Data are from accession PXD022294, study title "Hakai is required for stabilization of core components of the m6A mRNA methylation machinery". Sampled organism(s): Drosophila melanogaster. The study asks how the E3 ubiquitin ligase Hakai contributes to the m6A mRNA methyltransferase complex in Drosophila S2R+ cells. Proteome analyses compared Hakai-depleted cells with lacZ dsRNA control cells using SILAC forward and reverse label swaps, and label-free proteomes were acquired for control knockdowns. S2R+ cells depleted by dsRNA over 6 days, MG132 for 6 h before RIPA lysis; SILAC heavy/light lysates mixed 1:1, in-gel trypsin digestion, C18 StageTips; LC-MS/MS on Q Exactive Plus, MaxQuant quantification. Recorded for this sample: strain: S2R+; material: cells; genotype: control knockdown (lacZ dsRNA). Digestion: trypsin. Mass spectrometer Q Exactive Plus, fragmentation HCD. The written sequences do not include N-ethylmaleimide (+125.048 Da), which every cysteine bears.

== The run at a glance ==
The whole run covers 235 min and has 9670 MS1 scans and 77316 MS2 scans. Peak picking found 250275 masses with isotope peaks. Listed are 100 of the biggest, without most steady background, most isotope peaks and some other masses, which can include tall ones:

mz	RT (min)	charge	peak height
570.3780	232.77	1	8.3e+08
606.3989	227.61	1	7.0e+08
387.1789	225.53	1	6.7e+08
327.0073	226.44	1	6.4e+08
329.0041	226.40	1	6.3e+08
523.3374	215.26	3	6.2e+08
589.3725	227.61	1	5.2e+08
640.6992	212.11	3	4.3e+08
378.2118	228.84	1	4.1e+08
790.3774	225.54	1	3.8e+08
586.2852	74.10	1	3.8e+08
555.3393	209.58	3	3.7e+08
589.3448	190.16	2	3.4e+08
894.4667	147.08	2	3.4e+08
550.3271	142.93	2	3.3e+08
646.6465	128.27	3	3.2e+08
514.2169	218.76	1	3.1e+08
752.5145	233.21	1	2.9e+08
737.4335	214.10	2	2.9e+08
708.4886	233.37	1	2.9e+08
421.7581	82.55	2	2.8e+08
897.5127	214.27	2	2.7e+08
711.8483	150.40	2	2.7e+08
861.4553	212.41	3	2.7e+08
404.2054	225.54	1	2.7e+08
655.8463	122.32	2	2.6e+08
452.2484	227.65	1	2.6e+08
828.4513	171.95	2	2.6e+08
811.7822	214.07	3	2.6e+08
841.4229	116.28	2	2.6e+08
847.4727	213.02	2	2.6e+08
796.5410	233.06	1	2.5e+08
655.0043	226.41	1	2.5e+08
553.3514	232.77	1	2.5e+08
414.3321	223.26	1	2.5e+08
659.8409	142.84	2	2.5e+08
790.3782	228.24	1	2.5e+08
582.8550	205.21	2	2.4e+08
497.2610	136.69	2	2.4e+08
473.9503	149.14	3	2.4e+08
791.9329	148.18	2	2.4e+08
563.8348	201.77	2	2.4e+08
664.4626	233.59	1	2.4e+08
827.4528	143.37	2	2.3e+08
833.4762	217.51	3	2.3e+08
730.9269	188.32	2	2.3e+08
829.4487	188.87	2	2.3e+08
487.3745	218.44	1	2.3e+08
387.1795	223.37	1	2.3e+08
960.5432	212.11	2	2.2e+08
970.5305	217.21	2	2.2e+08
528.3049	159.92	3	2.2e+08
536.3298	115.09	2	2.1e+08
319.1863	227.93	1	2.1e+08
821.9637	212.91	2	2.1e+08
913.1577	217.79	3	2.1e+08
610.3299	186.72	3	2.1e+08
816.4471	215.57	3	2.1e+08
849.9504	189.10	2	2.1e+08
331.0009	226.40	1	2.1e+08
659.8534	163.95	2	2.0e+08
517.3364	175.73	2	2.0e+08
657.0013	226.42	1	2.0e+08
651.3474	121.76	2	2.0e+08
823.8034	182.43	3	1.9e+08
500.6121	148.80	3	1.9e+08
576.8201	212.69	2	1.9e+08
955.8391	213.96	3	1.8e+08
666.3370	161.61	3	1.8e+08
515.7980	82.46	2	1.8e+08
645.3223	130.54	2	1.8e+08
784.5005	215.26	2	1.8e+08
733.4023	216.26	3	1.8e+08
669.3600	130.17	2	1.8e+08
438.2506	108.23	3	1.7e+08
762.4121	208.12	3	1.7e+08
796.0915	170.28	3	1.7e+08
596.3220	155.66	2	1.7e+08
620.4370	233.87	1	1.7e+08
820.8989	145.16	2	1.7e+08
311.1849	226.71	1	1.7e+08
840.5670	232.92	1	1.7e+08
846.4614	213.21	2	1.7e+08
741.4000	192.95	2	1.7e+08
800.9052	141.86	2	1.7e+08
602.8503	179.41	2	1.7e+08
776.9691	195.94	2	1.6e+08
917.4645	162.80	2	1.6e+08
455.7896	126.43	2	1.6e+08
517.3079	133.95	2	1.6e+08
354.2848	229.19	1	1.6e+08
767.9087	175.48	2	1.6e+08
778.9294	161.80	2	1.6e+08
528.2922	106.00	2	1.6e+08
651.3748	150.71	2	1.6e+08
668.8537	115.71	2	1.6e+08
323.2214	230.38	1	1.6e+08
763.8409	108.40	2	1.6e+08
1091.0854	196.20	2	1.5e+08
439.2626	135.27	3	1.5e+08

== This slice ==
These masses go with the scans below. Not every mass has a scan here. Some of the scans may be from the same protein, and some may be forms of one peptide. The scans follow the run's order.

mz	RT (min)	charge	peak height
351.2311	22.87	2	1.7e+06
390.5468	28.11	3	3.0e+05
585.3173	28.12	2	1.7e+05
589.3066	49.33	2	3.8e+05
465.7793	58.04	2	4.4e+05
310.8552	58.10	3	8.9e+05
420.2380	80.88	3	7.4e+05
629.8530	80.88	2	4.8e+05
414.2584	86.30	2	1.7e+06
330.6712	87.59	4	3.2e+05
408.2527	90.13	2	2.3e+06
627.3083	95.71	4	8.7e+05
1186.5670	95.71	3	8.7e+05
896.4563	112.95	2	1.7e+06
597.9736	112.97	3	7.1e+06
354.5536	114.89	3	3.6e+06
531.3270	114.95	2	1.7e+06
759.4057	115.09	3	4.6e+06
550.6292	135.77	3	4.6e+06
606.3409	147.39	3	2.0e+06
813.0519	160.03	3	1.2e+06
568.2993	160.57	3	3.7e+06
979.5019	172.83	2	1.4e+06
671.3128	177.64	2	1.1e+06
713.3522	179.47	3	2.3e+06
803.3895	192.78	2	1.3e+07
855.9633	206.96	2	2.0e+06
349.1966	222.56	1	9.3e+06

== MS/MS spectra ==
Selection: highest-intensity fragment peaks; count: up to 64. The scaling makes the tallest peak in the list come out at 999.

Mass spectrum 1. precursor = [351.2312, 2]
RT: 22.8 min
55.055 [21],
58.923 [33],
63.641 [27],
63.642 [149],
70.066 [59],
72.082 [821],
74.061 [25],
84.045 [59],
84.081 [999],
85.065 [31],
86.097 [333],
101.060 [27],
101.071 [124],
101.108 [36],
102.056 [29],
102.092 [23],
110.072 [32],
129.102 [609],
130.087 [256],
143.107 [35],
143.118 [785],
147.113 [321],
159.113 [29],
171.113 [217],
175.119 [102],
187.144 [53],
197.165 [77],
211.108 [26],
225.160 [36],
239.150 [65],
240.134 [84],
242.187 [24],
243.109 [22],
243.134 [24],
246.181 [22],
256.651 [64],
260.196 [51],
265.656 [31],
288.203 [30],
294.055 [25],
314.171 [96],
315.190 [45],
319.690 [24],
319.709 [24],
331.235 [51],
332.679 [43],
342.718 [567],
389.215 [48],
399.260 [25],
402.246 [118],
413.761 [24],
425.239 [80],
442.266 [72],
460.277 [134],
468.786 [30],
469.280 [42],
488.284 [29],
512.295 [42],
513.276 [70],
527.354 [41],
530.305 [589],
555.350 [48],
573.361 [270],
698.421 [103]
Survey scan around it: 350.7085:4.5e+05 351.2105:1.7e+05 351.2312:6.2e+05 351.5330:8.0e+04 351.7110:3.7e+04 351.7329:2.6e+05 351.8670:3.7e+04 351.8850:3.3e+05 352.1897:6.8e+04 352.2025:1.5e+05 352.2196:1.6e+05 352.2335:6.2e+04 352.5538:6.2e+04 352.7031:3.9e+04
Best match: unidentified

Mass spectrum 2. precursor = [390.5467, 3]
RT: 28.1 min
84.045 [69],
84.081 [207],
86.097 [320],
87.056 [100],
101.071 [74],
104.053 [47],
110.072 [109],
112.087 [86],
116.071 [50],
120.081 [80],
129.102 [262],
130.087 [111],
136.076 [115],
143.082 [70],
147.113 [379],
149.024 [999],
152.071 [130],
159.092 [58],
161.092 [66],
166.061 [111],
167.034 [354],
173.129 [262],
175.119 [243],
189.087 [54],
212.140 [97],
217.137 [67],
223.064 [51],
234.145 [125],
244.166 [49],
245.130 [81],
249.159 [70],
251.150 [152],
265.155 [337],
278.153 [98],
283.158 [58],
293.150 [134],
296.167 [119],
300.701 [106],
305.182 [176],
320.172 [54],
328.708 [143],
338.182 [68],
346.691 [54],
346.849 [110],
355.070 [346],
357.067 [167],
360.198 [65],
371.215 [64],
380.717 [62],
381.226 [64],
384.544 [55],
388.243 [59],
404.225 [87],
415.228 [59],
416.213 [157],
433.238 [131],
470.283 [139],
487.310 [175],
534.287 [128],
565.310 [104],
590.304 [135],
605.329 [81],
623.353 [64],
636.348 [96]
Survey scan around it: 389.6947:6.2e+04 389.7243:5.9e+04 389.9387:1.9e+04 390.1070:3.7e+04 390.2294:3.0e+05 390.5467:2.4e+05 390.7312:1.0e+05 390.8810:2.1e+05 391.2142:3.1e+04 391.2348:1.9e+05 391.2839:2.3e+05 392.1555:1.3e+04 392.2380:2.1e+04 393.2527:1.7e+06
Best match: IHSINATQASK - 99%
Assigned peaks: 84.045 = imm Q-17; 84.081 = imm K-17; 86.097 = imm L/I; 87.056 = imm N; 101.071 = imm Q; 110.072 = imm H; 129.102 = y1-18; 130.087 = y1-17; 147.113 = y1; 234.145 = y2; 251.150 = b2; 278.153 = y8^3; 283.158 = b5^2; 305.182 = y3; 320.172 = b3-18; 338.182 = b3; 360.198 = b7-18^2; 384.544 = precursor-18^3; 415.228 = y4-18; 416.213 = y4-17; 433.238 = y4; 534.287 = y5; 565.310 = b5; 605.329 = y6; 636.348 = b6

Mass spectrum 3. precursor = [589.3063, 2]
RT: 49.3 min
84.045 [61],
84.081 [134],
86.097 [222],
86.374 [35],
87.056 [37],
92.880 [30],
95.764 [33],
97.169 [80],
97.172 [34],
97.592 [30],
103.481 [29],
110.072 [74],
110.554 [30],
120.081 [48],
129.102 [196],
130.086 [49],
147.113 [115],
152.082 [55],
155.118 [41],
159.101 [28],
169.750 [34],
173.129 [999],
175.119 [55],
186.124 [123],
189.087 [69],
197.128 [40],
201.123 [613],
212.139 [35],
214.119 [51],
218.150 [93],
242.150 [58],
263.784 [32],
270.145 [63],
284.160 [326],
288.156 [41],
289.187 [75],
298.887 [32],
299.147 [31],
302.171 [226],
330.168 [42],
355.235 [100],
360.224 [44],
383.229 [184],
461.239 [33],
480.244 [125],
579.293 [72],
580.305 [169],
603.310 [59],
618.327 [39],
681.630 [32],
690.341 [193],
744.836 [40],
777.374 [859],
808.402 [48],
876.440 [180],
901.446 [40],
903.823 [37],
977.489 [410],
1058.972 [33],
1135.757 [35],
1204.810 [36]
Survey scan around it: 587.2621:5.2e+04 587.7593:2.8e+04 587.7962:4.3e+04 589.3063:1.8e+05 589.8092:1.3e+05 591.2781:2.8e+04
Best match: SLTVSSNEAAAK - 99%
Assigned peaks: 84.045 = imm E-18; 84.081 = imm K-17; 86.097 = imm L/I; 87.056 = imm N; 129.102 = y1-18; 130.086 = y1-17; 147.113 = y1; 173.129 = a2; 201.123 = b2; 214.119 = AAA internal; 218.150 = y2; 270.145 = TVS-18 internal; 284.160 = b3-18; 288.156 = TVS internal; 289.187 = y3; 302.171 = b3; 360.224 = y4; 383.229 = b4-18; 480.244 = y10-18^2; 580.305 = precursor-18^2; 603.310 = y6; 690.341 = y7; 777.374 = y8; 876.440 = y9; 977.489 = y10

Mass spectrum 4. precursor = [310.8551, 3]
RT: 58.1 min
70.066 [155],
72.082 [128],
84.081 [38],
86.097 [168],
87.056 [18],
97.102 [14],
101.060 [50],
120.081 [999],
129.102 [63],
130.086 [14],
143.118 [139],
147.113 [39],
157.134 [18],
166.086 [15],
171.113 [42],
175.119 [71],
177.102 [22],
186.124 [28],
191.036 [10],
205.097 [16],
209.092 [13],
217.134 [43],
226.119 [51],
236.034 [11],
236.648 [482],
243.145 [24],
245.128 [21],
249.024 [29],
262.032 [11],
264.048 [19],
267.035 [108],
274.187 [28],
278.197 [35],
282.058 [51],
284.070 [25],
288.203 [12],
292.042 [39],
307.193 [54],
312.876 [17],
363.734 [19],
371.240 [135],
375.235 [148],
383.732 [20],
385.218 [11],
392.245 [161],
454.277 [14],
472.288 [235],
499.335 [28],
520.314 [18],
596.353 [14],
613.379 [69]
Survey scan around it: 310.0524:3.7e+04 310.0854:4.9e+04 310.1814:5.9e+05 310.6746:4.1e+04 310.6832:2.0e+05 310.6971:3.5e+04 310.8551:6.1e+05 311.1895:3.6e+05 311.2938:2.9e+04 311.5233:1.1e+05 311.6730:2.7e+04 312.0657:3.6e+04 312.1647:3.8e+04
Best match: FGINKPVR - 99%
Assigned peaks: 70.066 = imm P; 72.082 = imm V; 84.081 = imm K-17; 86.097 = imm L/I; 87.056 = imm N; 120.081 = imm F; 143.118 = GI-28 internal; 171.113 = GI internal; 175.119 = y1; 177.102 = a2; 186.124 = y3^2; 205.097 = b2; 243.145 = NK internal; 274.187 = y2; 307.193 = y5^2; 363.734 = y6^2; 371.240 = y3; 383.732 = y7-17^2; 392.245 = y7^2; 499.335 = y4; 596.353 = y5-17; 613.379 = y5

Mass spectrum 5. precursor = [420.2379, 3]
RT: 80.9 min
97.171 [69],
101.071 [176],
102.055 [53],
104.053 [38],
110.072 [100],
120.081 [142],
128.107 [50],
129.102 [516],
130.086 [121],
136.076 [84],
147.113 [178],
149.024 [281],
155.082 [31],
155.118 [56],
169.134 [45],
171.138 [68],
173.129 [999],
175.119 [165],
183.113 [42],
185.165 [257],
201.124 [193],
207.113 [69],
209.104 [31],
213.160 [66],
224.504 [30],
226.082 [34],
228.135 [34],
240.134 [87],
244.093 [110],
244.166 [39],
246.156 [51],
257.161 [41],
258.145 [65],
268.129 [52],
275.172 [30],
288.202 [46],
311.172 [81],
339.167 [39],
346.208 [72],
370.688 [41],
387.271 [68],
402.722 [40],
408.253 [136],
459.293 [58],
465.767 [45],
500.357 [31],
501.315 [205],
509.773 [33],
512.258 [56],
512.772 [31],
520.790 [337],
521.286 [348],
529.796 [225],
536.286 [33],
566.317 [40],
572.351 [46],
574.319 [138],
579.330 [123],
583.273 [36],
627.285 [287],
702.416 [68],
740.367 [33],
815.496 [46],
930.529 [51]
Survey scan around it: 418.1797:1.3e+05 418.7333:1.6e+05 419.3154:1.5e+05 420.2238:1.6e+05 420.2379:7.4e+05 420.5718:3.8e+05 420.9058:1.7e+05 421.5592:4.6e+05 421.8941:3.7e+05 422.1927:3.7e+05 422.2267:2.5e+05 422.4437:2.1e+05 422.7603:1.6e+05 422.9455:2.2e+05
Best match: TVQDLKDLAQK - 99%
Assigned peaks: 101.071 = imm Q; 129.102 = y1-18; 130.086 = y1-17; 147.113 = y1; 173.129 = a2; 183.113 = b2-18; 201.124 = b2; 228.135 = VQ internal; 244.093 = QD internal; 257.161 = y2-18; 258.145 = y2-17; 275.172 = y2; 311.172 = b3-18; 346.208 = y3; 408.253 = y7^2; 459.293 = y4; 465.767 = y8^2; 520.790 = y9-18^2; 521.286 = y9-17^2; 529.796 = y9^2; 574.319 = y5; 579.330 = y10^2; 702.416 = y6; 815.496 = y7; 930.529 = y8

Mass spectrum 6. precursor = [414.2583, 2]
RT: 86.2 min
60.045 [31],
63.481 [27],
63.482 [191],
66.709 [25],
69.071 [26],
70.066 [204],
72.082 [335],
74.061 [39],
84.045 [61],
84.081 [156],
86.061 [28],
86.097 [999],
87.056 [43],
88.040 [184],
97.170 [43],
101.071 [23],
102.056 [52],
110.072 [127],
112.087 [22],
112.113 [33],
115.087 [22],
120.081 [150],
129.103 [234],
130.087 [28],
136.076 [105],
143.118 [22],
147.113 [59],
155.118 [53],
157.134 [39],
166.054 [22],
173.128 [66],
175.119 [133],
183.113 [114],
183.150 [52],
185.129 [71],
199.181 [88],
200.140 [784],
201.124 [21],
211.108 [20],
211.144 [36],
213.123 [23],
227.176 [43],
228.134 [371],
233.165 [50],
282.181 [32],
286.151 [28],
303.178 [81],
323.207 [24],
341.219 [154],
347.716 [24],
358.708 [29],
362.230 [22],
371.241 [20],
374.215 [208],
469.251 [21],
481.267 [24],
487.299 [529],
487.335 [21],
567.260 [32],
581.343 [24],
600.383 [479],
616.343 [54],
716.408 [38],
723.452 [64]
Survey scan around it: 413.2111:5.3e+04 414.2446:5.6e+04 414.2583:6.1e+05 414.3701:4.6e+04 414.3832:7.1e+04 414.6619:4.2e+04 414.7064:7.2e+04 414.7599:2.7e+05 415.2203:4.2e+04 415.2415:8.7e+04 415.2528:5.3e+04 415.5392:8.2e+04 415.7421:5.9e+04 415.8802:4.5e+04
Best match: NLILAGAR - 99%
Assigned peaks: 86.097 = imm L/I; 87.056 = a1; 112.087 = imm R-17; 157.134 = LA-28 internal; 175.119 = y1; 185.129 = LA internal; 199.181 = LI-28 internal; 200.140 = a2; 211.108 = b2-17; 227.176 = LI internal; 228.134 = b2; 286.151 = y3-17; 303.178 = y3; 323.207 = b3-18; 341.219 = b3; 374.215 = y4; 487.299 = y5; 600.383 = y6

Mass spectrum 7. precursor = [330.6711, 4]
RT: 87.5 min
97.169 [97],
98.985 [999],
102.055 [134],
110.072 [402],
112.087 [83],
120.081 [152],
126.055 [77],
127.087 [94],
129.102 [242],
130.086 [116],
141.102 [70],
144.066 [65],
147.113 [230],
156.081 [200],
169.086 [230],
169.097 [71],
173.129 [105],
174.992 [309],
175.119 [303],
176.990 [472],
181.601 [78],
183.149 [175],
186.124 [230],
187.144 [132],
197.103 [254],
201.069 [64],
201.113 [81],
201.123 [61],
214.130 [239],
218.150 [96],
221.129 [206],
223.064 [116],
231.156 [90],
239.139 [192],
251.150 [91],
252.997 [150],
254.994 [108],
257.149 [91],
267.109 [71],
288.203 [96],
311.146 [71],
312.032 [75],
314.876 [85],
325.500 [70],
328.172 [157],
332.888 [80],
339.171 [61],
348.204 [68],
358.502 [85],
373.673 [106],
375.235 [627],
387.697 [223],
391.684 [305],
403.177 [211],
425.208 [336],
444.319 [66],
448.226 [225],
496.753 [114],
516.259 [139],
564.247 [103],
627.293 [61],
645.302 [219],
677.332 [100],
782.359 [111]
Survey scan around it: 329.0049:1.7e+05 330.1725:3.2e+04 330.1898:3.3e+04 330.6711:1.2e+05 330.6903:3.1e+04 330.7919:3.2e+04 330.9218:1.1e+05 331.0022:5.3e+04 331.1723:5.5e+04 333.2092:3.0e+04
Best match: GRNPLHELCR - 99%
Assigned peaks: 102.055 = imm E; 110.072 = imm H; 112.087 = imm R-17; 175.119 = y1; 197.103 = b2-17; 214.130 = b2; 311.146 = b3-17; 328.172 = b3; 348.204 = PLH internal; 391.684 = y5^2; 403.177 = y2; 448.226 = y6^2; 496.753 = y7^2; 516.259 = y3; 627.293 = y4-18; 645.302 = y4; 782.359 = y5

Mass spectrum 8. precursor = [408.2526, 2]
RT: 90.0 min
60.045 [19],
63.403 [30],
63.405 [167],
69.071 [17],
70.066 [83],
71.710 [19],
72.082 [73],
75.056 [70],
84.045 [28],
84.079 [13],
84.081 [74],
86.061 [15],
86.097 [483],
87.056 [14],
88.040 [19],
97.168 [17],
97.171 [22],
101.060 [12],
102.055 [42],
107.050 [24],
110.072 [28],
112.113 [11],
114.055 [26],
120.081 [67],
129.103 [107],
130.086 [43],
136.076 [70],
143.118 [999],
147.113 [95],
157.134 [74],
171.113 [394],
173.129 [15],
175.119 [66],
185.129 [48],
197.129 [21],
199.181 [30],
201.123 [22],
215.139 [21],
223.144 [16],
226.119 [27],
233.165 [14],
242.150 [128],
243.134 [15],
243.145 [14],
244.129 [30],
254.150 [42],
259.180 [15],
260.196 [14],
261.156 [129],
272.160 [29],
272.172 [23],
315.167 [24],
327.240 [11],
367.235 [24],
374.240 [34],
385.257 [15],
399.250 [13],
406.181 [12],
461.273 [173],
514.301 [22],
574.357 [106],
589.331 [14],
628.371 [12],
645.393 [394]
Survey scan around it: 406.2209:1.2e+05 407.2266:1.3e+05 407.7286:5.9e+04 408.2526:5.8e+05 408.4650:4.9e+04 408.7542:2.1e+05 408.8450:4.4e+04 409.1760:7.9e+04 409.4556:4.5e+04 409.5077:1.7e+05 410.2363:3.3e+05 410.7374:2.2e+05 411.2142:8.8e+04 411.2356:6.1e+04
Best match: GIALSINK - 99%
Assigned peaks: 60.045 = imm S; 84.081 = imm K-17; 86.097 = imm L/I; 87.056 = imm N; 129.103 = y1-18; 130.086 = y1-17; 143.118 = a2; 147.113 = y1; 157.134 = IA-28 internal; 171.113 = b2; 173.129 = LS-28 internal; 185.129 = IA internal; 201.123 = LS internal; 242.150 = b3; 243.145 = y2-18; 244.129 = y2-17; 254.150 = ALS-18 internal; 261.156 = y2; 272.160 = ALS internal; 315.167 = SIN internal; 374.240 = y3; 399.250 = precursor-18^2; 461.273 = y4; 574.357 = y5; 628.371 = y6-17; 645.393 = y6

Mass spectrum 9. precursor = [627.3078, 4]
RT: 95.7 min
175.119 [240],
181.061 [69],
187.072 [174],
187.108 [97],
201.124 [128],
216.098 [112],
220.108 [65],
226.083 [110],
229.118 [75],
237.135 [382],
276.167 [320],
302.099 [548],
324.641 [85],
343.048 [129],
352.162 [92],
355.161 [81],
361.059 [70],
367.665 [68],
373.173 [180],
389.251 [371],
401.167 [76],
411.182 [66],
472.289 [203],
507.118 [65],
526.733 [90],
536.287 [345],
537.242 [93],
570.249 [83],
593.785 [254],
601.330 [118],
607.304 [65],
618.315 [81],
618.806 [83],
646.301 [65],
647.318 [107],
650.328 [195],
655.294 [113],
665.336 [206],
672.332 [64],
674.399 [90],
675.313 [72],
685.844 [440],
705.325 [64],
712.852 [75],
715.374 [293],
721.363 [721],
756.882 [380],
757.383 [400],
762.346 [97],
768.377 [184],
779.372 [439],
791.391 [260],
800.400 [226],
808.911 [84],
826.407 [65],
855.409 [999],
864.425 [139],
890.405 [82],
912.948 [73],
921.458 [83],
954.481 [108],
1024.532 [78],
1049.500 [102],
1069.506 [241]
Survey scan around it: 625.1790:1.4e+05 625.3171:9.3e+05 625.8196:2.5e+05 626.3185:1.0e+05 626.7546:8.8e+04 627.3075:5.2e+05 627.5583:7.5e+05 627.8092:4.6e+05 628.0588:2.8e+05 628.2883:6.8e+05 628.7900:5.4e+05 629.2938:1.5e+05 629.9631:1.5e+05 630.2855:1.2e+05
Best match: VHDANQSSPLHLAAASQNEM(ox)ITR - 99%
Assigned peaks: 175.119 = y1; 216.098 = QS internal; 237.135 = b2; 276.167 = y2; 324.641 = b6-17^2; 352.162 = b3; 367.665 = b7-18^2; 389.251 = y3; 411.182 = b8-18^2; 472.289 = y4-64; 536.287 = y4; 537.242 = b5; 593.785 = b11^2; 601.330 = y5-64; 647.318 = y5-18; 650.328 = b12^2; 685.844 = b13^2; 712.852 = b14-17^2; 715.374 = y6-64; 721.363 = b14^2; 756.882 = b15^2; 757.383 = b15^2+i; 762.346 = y6-17; 779.372 = y6; 791.391 = b16-18^2; 800.400 = b16^2; 864.425 = b17^2; 890.405 = y7-17; 1049.500 = b10
Likely also present: ADDVSLEDYTK (2+, m/z 628.29): 187.072 = b2; 302.099 = b3; 401.167 = b4; 655.294 = y5; 768.377 = y6; 855.409 = y7; 954.481 = y8; 1069.506 = y9

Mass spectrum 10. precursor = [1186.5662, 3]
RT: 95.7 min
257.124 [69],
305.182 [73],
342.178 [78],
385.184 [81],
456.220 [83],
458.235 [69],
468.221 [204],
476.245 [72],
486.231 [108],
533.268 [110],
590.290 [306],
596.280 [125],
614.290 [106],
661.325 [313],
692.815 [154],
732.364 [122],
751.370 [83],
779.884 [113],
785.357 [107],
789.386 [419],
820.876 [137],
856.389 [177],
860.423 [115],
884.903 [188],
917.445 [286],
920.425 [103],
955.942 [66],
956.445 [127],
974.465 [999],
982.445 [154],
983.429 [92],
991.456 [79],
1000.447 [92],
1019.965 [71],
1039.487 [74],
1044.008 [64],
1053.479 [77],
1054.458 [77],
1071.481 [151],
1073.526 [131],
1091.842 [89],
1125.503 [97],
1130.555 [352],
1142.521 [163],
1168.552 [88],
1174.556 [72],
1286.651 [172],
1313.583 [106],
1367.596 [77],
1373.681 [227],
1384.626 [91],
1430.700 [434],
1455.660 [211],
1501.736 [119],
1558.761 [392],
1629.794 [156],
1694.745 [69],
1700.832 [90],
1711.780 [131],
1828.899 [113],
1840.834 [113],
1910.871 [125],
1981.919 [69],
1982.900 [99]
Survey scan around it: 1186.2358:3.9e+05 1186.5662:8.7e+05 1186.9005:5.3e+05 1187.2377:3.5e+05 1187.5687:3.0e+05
Best match: no confident match

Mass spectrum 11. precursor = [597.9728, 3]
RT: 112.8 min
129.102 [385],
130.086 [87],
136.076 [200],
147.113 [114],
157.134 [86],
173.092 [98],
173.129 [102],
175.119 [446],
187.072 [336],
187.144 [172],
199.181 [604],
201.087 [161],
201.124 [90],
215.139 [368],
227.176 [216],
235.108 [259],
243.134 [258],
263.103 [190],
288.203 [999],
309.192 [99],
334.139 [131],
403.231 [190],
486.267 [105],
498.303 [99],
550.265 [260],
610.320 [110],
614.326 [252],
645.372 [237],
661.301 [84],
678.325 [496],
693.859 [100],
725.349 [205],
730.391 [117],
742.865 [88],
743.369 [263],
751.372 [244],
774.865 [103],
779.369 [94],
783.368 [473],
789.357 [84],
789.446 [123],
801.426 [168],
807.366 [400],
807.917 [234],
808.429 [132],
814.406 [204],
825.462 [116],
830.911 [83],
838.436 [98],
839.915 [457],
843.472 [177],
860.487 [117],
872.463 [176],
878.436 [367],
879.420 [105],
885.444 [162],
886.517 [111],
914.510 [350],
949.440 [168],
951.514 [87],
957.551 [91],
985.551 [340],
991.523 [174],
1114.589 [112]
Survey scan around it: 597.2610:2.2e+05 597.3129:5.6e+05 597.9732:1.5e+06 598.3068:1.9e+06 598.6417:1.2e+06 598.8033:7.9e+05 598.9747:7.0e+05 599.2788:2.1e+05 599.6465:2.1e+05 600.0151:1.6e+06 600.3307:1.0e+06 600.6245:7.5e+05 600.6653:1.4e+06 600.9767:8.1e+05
Best match: ILDRFPTAAEQM(ox)DIR - 99%
Assigned peaks: 173.092 = TA internal; 175.119 = y1; 199.181 = a2; 201.087 = AE internal; 227.176 = b2; 288.203 = y2; 403.231 = y3; 486.267 = y4-64; 498.303 = b4; 550.265 = y4; 614.326 = y5-64; 645.372 = b5; 661.301 = y5-17; 678.325 = y5; 743.369 = y6-64; 751.372 = y13-64^2; 774.865 = y13-17^2; 783.368 = y13^2; 789.357 = y6-18; 807.366 = y6; 807.917 = y14-64^2; 814.406 = y7-64; 825.462 = b7-18; 830.911 = y14-18^2; 839.915 = y14^2; 843.472 = b7; 885.444 = y8-64; 886.517 = a8; 914.510 = b8; 949.440 = y8; 957.551 = a9; 985.551 = b9; 1114.589 = b10

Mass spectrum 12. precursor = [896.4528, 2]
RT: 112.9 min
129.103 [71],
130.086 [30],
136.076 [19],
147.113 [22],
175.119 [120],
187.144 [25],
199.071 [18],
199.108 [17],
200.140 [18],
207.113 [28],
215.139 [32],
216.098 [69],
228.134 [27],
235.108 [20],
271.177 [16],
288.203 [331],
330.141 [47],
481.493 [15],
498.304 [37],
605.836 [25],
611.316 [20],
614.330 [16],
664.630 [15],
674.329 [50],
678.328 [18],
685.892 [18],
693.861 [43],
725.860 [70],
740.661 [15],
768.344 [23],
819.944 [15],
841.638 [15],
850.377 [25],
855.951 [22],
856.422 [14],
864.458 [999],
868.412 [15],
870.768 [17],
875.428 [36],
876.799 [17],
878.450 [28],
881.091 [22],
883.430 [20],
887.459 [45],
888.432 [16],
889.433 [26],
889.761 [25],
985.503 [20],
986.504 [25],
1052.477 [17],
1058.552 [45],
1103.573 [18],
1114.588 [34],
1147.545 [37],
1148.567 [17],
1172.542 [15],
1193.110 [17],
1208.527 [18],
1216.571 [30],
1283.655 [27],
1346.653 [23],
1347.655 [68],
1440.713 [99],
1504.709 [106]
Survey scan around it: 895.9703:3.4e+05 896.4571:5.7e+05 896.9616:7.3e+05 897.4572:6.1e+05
The same neutral mass as scan 11, at another charge and at about the same time. Recurring here: scan 11's b4, b10, y1, y2 and y5.
Best match: ILDRFPTAAEQM(ox)DIR - 90%
Assigned peaks: 175.119 = y1; 271.177 = y2-17; 288.203 = y2; 498.304 = b4; 614.330 = y5-64; 678.328 = y5; 693.861 = y12-64^2; 725.860 = y12^2; 864.458 = precursor-64^2; 887.459 = precursor-18^2; 1114.588 = b10; 1147.545 = y10; 1440.713 = b13-64; 1504.709 = b13

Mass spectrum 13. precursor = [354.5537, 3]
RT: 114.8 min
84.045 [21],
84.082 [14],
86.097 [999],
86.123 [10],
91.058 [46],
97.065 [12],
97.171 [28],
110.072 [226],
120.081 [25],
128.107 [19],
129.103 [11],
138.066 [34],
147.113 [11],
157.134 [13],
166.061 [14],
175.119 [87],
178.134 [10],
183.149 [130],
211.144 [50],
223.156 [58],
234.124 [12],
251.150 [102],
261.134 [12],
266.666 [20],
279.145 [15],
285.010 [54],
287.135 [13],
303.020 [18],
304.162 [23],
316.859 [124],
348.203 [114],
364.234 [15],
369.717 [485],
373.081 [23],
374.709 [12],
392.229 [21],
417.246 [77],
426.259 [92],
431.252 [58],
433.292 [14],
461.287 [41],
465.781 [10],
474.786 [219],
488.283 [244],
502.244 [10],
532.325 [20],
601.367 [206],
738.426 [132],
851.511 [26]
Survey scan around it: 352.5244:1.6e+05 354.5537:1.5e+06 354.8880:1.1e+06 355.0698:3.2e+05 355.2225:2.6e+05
Best match: LPLHIAIER - 99%
Assigned peaks: 84.045 = imm E-18; 86.097 = imm L/I; 110.072 = imm H; 175.119 = y1; 183.149 = a2; 211.144 = b2; 223.156 = LH-28 internal; 251.150 = LH internal; 287.135 = y2-17; 304.162 = y2; 316.859 = y8^3; 348.203 = PLH internal; 364.234 = LHI internal; 369.717 = y6^2; 417.246 = y3; 426.259 = y7^2; 433.292 = a4; 461.287 = b4; 465.781 = y8-18^2; 474.786 = y8^2; 488.283 = y4; 532.325 = PLHIA internal; 601.367 = y5; 738.426 = y6; 851.511 = y7

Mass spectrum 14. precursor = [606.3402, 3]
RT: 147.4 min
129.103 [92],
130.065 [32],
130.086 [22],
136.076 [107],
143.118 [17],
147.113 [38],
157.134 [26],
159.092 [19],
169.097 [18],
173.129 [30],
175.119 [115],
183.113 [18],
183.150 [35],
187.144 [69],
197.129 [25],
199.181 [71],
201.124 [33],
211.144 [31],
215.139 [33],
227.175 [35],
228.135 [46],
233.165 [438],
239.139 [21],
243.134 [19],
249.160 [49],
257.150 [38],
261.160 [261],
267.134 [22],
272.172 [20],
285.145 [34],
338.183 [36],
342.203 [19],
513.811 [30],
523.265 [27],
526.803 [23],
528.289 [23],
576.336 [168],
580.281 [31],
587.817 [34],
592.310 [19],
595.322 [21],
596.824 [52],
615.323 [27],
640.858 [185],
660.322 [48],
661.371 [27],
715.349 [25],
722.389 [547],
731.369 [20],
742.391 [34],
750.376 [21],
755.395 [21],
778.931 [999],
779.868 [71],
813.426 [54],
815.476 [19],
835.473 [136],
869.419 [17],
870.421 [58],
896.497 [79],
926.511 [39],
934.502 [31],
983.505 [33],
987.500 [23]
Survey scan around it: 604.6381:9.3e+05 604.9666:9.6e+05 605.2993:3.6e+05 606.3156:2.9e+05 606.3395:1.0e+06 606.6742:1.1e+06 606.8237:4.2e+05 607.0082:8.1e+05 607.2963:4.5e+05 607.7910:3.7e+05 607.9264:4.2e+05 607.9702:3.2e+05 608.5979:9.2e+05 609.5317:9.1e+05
Best match: FLLYEVRPAISPQQR - 99%
Assigned peaks: 136.076 = imm Y; 169.097 = PA internal; 173.129 = IS-28 internal; 175.119 = y1; 183.113 = IS-18 internal; 199.181 = LL-28 internal; 201.124 = IS internal; 227.175 = LL internal; 233.165 = a2; 261.160 = b2; 526.803 = y9^2; 528.289 = y4; 576.336 = y10^2; 615.323 = y5; 640.858 = y11^2; 722.389 = y12^2; 778.931 = y13^2; 835.473 = y14^2; 896.497 = y8

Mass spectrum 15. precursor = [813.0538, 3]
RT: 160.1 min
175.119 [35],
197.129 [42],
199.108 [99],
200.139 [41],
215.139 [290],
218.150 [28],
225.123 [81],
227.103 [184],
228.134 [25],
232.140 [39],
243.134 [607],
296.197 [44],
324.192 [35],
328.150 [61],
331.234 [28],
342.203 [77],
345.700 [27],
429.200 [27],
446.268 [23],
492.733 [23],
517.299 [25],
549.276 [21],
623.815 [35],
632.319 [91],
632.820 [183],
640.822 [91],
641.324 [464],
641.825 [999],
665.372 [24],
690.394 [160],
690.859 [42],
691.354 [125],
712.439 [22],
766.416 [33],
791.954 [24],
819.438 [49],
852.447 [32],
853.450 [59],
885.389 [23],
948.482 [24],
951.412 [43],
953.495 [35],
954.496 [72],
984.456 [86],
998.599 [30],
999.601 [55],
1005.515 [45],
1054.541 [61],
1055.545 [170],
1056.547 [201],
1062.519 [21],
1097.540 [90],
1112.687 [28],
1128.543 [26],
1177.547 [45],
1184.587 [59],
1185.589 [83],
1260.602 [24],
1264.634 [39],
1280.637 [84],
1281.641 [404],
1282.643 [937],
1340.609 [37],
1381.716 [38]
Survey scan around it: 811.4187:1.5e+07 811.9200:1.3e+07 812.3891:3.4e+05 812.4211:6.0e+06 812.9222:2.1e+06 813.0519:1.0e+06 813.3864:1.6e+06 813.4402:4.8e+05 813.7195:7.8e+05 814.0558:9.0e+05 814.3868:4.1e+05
Best match: TSRPNTCVIYDNEEPFTIGR - 90%
Assigned peaks: 175.119 = y1; 232.140 = y2; 345.700 = y6^2; 446.268 = y4; 492.733 = b8^2; 549.276 = b9^2; 690.394 = y6; 819.438 = y7; 885.389 = b7; 948.482 = y8; 984.456 = b8; 1062.519 = y9; 1097.540 = b9; 1177.547 = y10; 1260.602 = b10; 1340.609 = y11

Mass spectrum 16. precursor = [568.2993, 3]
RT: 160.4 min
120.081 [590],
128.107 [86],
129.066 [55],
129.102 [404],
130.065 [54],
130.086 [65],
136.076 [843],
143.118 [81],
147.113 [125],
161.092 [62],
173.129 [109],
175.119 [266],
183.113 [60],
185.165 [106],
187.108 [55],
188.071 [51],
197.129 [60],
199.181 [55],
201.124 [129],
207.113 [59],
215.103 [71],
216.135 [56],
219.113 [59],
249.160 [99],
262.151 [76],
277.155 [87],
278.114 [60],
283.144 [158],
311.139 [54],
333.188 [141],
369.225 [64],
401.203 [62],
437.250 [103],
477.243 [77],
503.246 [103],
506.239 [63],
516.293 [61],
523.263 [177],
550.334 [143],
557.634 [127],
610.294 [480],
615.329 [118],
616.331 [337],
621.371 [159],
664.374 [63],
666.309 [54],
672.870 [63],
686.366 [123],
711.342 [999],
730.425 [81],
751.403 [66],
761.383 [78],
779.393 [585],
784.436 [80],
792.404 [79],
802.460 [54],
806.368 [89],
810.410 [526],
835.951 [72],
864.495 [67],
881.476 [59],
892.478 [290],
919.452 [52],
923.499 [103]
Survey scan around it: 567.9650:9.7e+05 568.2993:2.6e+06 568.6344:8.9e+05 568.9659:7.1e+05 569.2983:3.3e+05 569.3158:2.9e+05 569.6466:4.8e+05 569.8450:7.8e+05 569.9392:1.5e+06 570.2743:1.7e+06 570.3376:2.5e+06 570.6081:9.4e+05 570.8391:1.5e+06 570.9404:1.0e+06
Best match: KDFQTADLYALYVR - 90%
Assigned peaks: 120.081 = imm F; 136.076 = imm Y; 175.119 = y1; 216.135 = a2; 401.203 = TADL internal; 437.250 = y3; 550.334 = y4; 621.371 = y5; 784.436 = y6; 806.368 = b7; 919.452 = b8

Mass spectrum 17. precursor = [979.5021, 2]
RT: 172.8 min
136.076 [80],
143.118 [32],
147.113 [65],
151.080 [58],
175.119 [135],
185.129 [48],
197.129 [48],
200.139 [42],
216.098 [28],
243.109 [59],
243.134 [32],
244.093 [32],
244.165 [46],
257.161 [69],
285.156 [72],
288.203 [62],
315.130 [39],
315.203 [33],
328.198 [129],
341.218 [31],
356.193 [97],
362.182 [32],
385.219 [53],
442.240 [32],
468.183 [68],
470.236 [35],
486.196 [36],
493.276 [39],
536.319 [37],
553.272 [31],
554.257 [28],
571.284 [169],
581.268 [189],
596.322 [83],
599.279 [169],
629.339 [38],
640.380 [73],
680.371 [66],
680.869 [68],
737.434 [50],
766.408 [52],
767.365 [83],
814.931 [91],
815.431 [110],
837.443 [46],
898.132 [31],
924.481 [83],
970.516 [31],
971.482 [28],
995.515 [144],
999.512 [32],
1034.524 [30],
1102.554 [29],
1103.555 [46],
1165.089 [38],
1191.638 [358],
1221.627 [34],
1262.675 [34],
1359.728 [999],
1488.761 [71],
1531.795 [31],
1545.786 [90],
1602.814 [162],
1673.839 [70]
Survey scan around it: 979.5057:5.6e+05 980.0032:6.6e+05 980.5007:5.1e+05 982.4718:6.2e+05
Best match: GGGIAGGEPAPVASATETFLR - 99%
Assigned peaks: 175.119 = y1; 185.129 = IA internal; 197.129 = PV internal; 244.093 = GGE internal; 257.161 = a4; 285.156 = b4; 288.203 = y2; 315.130 = AGGE internal; 328.198 = a5; 356.193 = b5; 442.240 = a7; 470.236 = b7; 536.319 = y4; 571.284 = a8; 581.268 = b8-18; 596.322 = y11^2; 599.279 = b8; 680.371 = y13^2; 680.869 = y13^2+i; 766.408 = y6; 767.365 = b10; 837.443 = y7; 924.481 = y8; 995.515 = y9; 1034.524 = b13; 1103.555 = b14-18; 1191.638 = y11; 1262.675 = y12; 1359.728 = y13; 1488.761 = y14; 1545.786 = y15; 1602.814 = y16; 1673.839 = y17

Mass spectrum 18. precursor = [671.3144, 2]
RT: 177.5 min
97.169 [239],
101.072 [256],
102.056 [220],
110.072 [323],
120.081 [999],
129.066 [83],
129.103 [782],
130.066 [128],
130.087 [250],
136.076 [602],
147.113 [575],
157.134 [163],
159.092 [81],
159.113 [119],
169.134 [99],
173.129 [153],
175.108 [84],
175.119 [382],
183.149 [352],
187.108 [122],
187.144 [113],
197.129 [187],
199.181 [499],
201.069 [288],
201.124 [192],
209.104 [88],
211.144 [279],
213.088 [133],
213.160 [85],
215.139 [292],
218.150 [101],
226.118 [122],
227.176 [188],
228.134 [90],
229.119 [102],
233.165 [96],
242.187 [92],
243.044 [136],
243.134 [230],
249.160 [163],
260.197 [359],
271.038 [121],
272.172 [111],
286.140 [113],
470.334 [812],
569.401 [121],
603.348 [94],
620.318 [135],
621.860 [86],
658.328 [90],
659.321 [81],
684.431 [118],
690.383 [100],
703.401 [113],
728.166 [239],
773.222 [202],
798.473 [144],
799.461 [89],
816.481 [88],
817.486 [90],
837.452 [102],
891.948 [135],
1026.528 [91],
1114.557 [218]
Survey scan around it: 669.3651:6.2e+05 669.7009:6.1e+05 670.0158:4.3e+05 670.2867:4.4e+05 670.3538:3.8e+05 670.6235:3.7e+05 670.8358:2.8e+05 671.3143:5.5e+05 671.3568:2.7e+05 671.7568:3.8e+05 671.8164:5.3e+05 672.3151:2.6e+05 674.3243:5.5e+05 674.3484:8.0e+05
Best match: CSCNDVPILK - 99%
Assigned peaks: 129.103 = y1-18; 130.087 = y1-17; 147.113 = y1; 201.069 = a1; 242.187 = y2-18; 260.197 = y2; 470.334 = y4; 569.401 = y5; 684.431 = y6; 773.222 = b5; 798.473 = y7; 1026.528 = y8

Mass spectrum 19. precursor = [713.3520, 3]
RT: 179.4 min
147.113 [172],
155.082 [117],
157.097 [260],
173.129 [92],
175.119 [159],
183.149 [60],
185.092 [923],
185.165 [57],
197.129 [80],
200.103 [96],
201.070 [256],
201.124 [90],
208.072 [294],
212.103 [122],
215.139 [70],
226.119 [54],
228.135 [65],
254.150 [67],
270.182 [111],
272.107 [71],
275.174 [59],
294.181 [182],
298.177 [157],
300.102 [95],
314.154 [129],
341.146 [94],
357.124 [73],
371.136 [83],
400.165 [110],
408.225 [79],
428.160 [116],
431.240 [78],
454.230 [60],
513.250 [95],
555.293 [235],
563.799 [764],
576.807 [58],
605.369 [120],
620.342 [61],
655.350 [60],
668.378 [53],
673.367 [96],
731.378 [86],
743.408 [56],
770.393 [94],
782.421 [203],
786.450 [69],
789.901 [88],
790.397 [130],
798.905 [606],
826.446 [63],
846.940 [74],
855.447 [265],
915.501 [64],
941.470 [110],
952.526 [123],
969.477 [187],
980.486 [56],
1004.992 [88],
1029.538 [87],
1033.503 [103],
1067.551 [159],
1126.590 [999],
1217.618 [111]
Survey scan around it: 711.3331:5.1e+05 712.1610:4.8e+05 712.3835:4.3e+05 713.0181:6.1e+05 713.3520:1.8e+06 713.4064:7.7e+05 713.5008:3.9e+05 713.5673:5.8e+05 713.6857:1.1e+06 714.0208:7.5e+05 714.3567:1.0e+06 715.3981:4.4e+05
Best match: AGACLGTENKDGINIFNFK at M+1 - 99%
Assigned peaks: 147.113 = y1; 200.103 = b3; 294.181 = y2; 357.124 = GAC internal; 400.165 = a4; 408.225 = y3; 428.160 = b4; 555.293 = y4; 655.350 = y11^2; 668.378 = y5; 770.393 = y13^2; 782.421 = y6; 789.901 = y14-18^2; 790.397 = y14-17^2; 798.905 = y14^2; 846.940 = y15-17^2; 855.447 = y15^2; 952.526 = y8; 969.477 = y16^2; 1004.992 = y17^2; 1033.503 = y18^2; 1067.551 = y9

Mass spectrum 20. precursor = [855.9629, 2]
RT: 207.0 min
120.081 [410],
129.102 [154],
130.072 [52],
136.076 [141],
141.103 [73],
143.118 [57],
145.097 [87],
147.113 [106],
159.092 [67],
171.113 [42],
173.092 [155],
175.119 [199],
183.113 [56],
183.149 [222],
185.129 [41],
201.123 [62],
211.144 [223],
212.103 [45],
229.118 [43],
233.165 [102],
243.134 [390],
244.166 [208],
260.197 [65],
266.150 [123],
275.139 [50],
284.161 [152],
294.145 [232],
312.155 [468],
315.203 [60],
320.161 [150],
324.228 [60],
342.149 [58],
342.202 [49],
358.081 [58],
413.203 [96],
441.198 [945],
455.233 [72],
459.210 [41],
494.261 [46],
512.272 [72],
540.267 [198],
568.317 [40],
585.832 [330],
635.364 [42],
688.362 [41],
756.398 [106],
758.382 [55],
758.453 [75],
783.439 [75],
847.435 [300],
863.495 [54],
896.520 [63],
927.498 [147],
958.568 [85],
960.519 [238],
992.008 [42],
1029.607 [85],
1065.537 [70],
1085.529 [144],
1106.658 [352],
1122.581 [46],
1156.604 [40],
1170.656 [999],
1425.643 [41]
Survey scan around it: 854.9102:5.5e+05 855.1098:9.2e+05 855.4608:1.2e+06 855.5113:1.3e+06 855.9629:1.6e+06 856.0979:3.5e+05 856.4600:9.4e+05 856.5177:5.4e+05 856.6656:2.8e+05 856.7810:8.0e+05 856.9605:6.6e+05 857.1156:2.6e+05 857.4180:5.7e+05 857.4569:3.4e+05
Best match: unknown

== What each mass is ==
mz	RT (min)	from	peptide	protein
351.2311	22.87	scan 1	not assigned	-
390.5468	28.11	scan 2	IHSINATQASK	Tkt
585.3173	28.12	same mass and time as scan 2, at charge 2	IHSINATQASK	Tkt
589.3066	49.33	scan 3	SLTVSSNEAAAK	HERC2
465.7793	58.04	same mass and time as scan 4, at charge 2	FGINKPVR	Uncharacterized protein, isoform C (Q7PLP5)
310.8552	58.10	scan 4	FGINKPVR	Uncharacterized protein, isoform C (Q7PLP5)
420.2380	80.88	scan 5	TVQDLKDLAQK	Tkt
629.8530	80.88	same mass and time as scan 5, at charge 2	TVQDLKDLAQK	Tkt
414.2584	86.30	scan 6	NLILAGAR	Uncharacterized protein, isoform C (Q7PLP5)
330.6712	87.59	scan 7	GRNPLHELCR	Uncharacterized protein, isoform C (Q7PLP5)
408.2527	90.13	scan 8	GIALSINK	Uncharacterized protein, isoform C (Q7PLP5)
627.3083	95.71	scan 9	VHDANQSSPLHLAAASQNEM(ox)ITR	Uncharacterized protein, isoform C (Q7PLP5)
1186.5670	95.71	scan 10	not assigned	-
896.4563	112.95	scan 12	ILDRFPTAAEQM(ox)DIR	Uncharacterized protein, isoform C (Q7PLP5)
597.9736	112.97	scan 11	ILDRFPTAAEQM(ox)DIR	Uncharacterized protein, isoform C (Q7PLP5)
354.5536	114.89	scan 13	LPLHIAIER	Uncharacterized protein, isoform C (Q7PLP5)
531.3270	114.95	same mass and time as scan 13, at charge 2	LPLHIAIER	Uncharacterized protein, isoform C (Q7PLP5)
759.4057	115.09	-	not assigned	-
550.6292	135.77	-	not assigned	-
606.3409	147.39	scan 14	FLLYEVRPAISPQQR	HERC2
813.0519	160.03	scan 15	TSRPNTCVIYDNEEPFTIGR	Tkt
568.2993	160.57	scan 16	KDFQTADLYALYVR	HERC2
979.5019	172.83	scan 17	GGGIAGGEPAPVASATETFLR	HERC2
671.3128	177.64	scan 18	CSCNDVPILK	Uncharacterized protein, isoform C (Q7PLP5)
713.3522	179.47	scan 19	AGACLGTENKDGINIFNFK at M+1	Uncharacterized protein, isoform C (Q7PLP5)
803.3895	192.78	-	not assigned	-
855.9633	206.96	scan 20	not assigned	-
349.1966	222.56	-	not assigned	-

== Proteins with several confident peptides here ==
- Scans 2, 5 and 15: 3 peptides of transketolase (Tkt, Q9VHN7). These scans cover residues 10-20, 23-33 and 476-495 of its 626 residues.
- Scans 3, 14, 16 and 17: 4 peptides of Probable E3 ubiquitin-protein ligase HERC2 (HERC2, Q9VR91). These scans cover residues 459-479, 1601-1615, 2625-2638 and 2809-2820 of its 4912 residues.
- Scans 4, 6, 7, 8, 9, 11, 12, 13, 18 and 19: 9 peptides of Uncharacterized protein, isoform C (BEST:GM10035, Q7PLP5). These scans cover residues 631-638, 808-822, 853-883, 893-901, 958-967, 1019-1037 and 1090-1107 of its 1124 residues.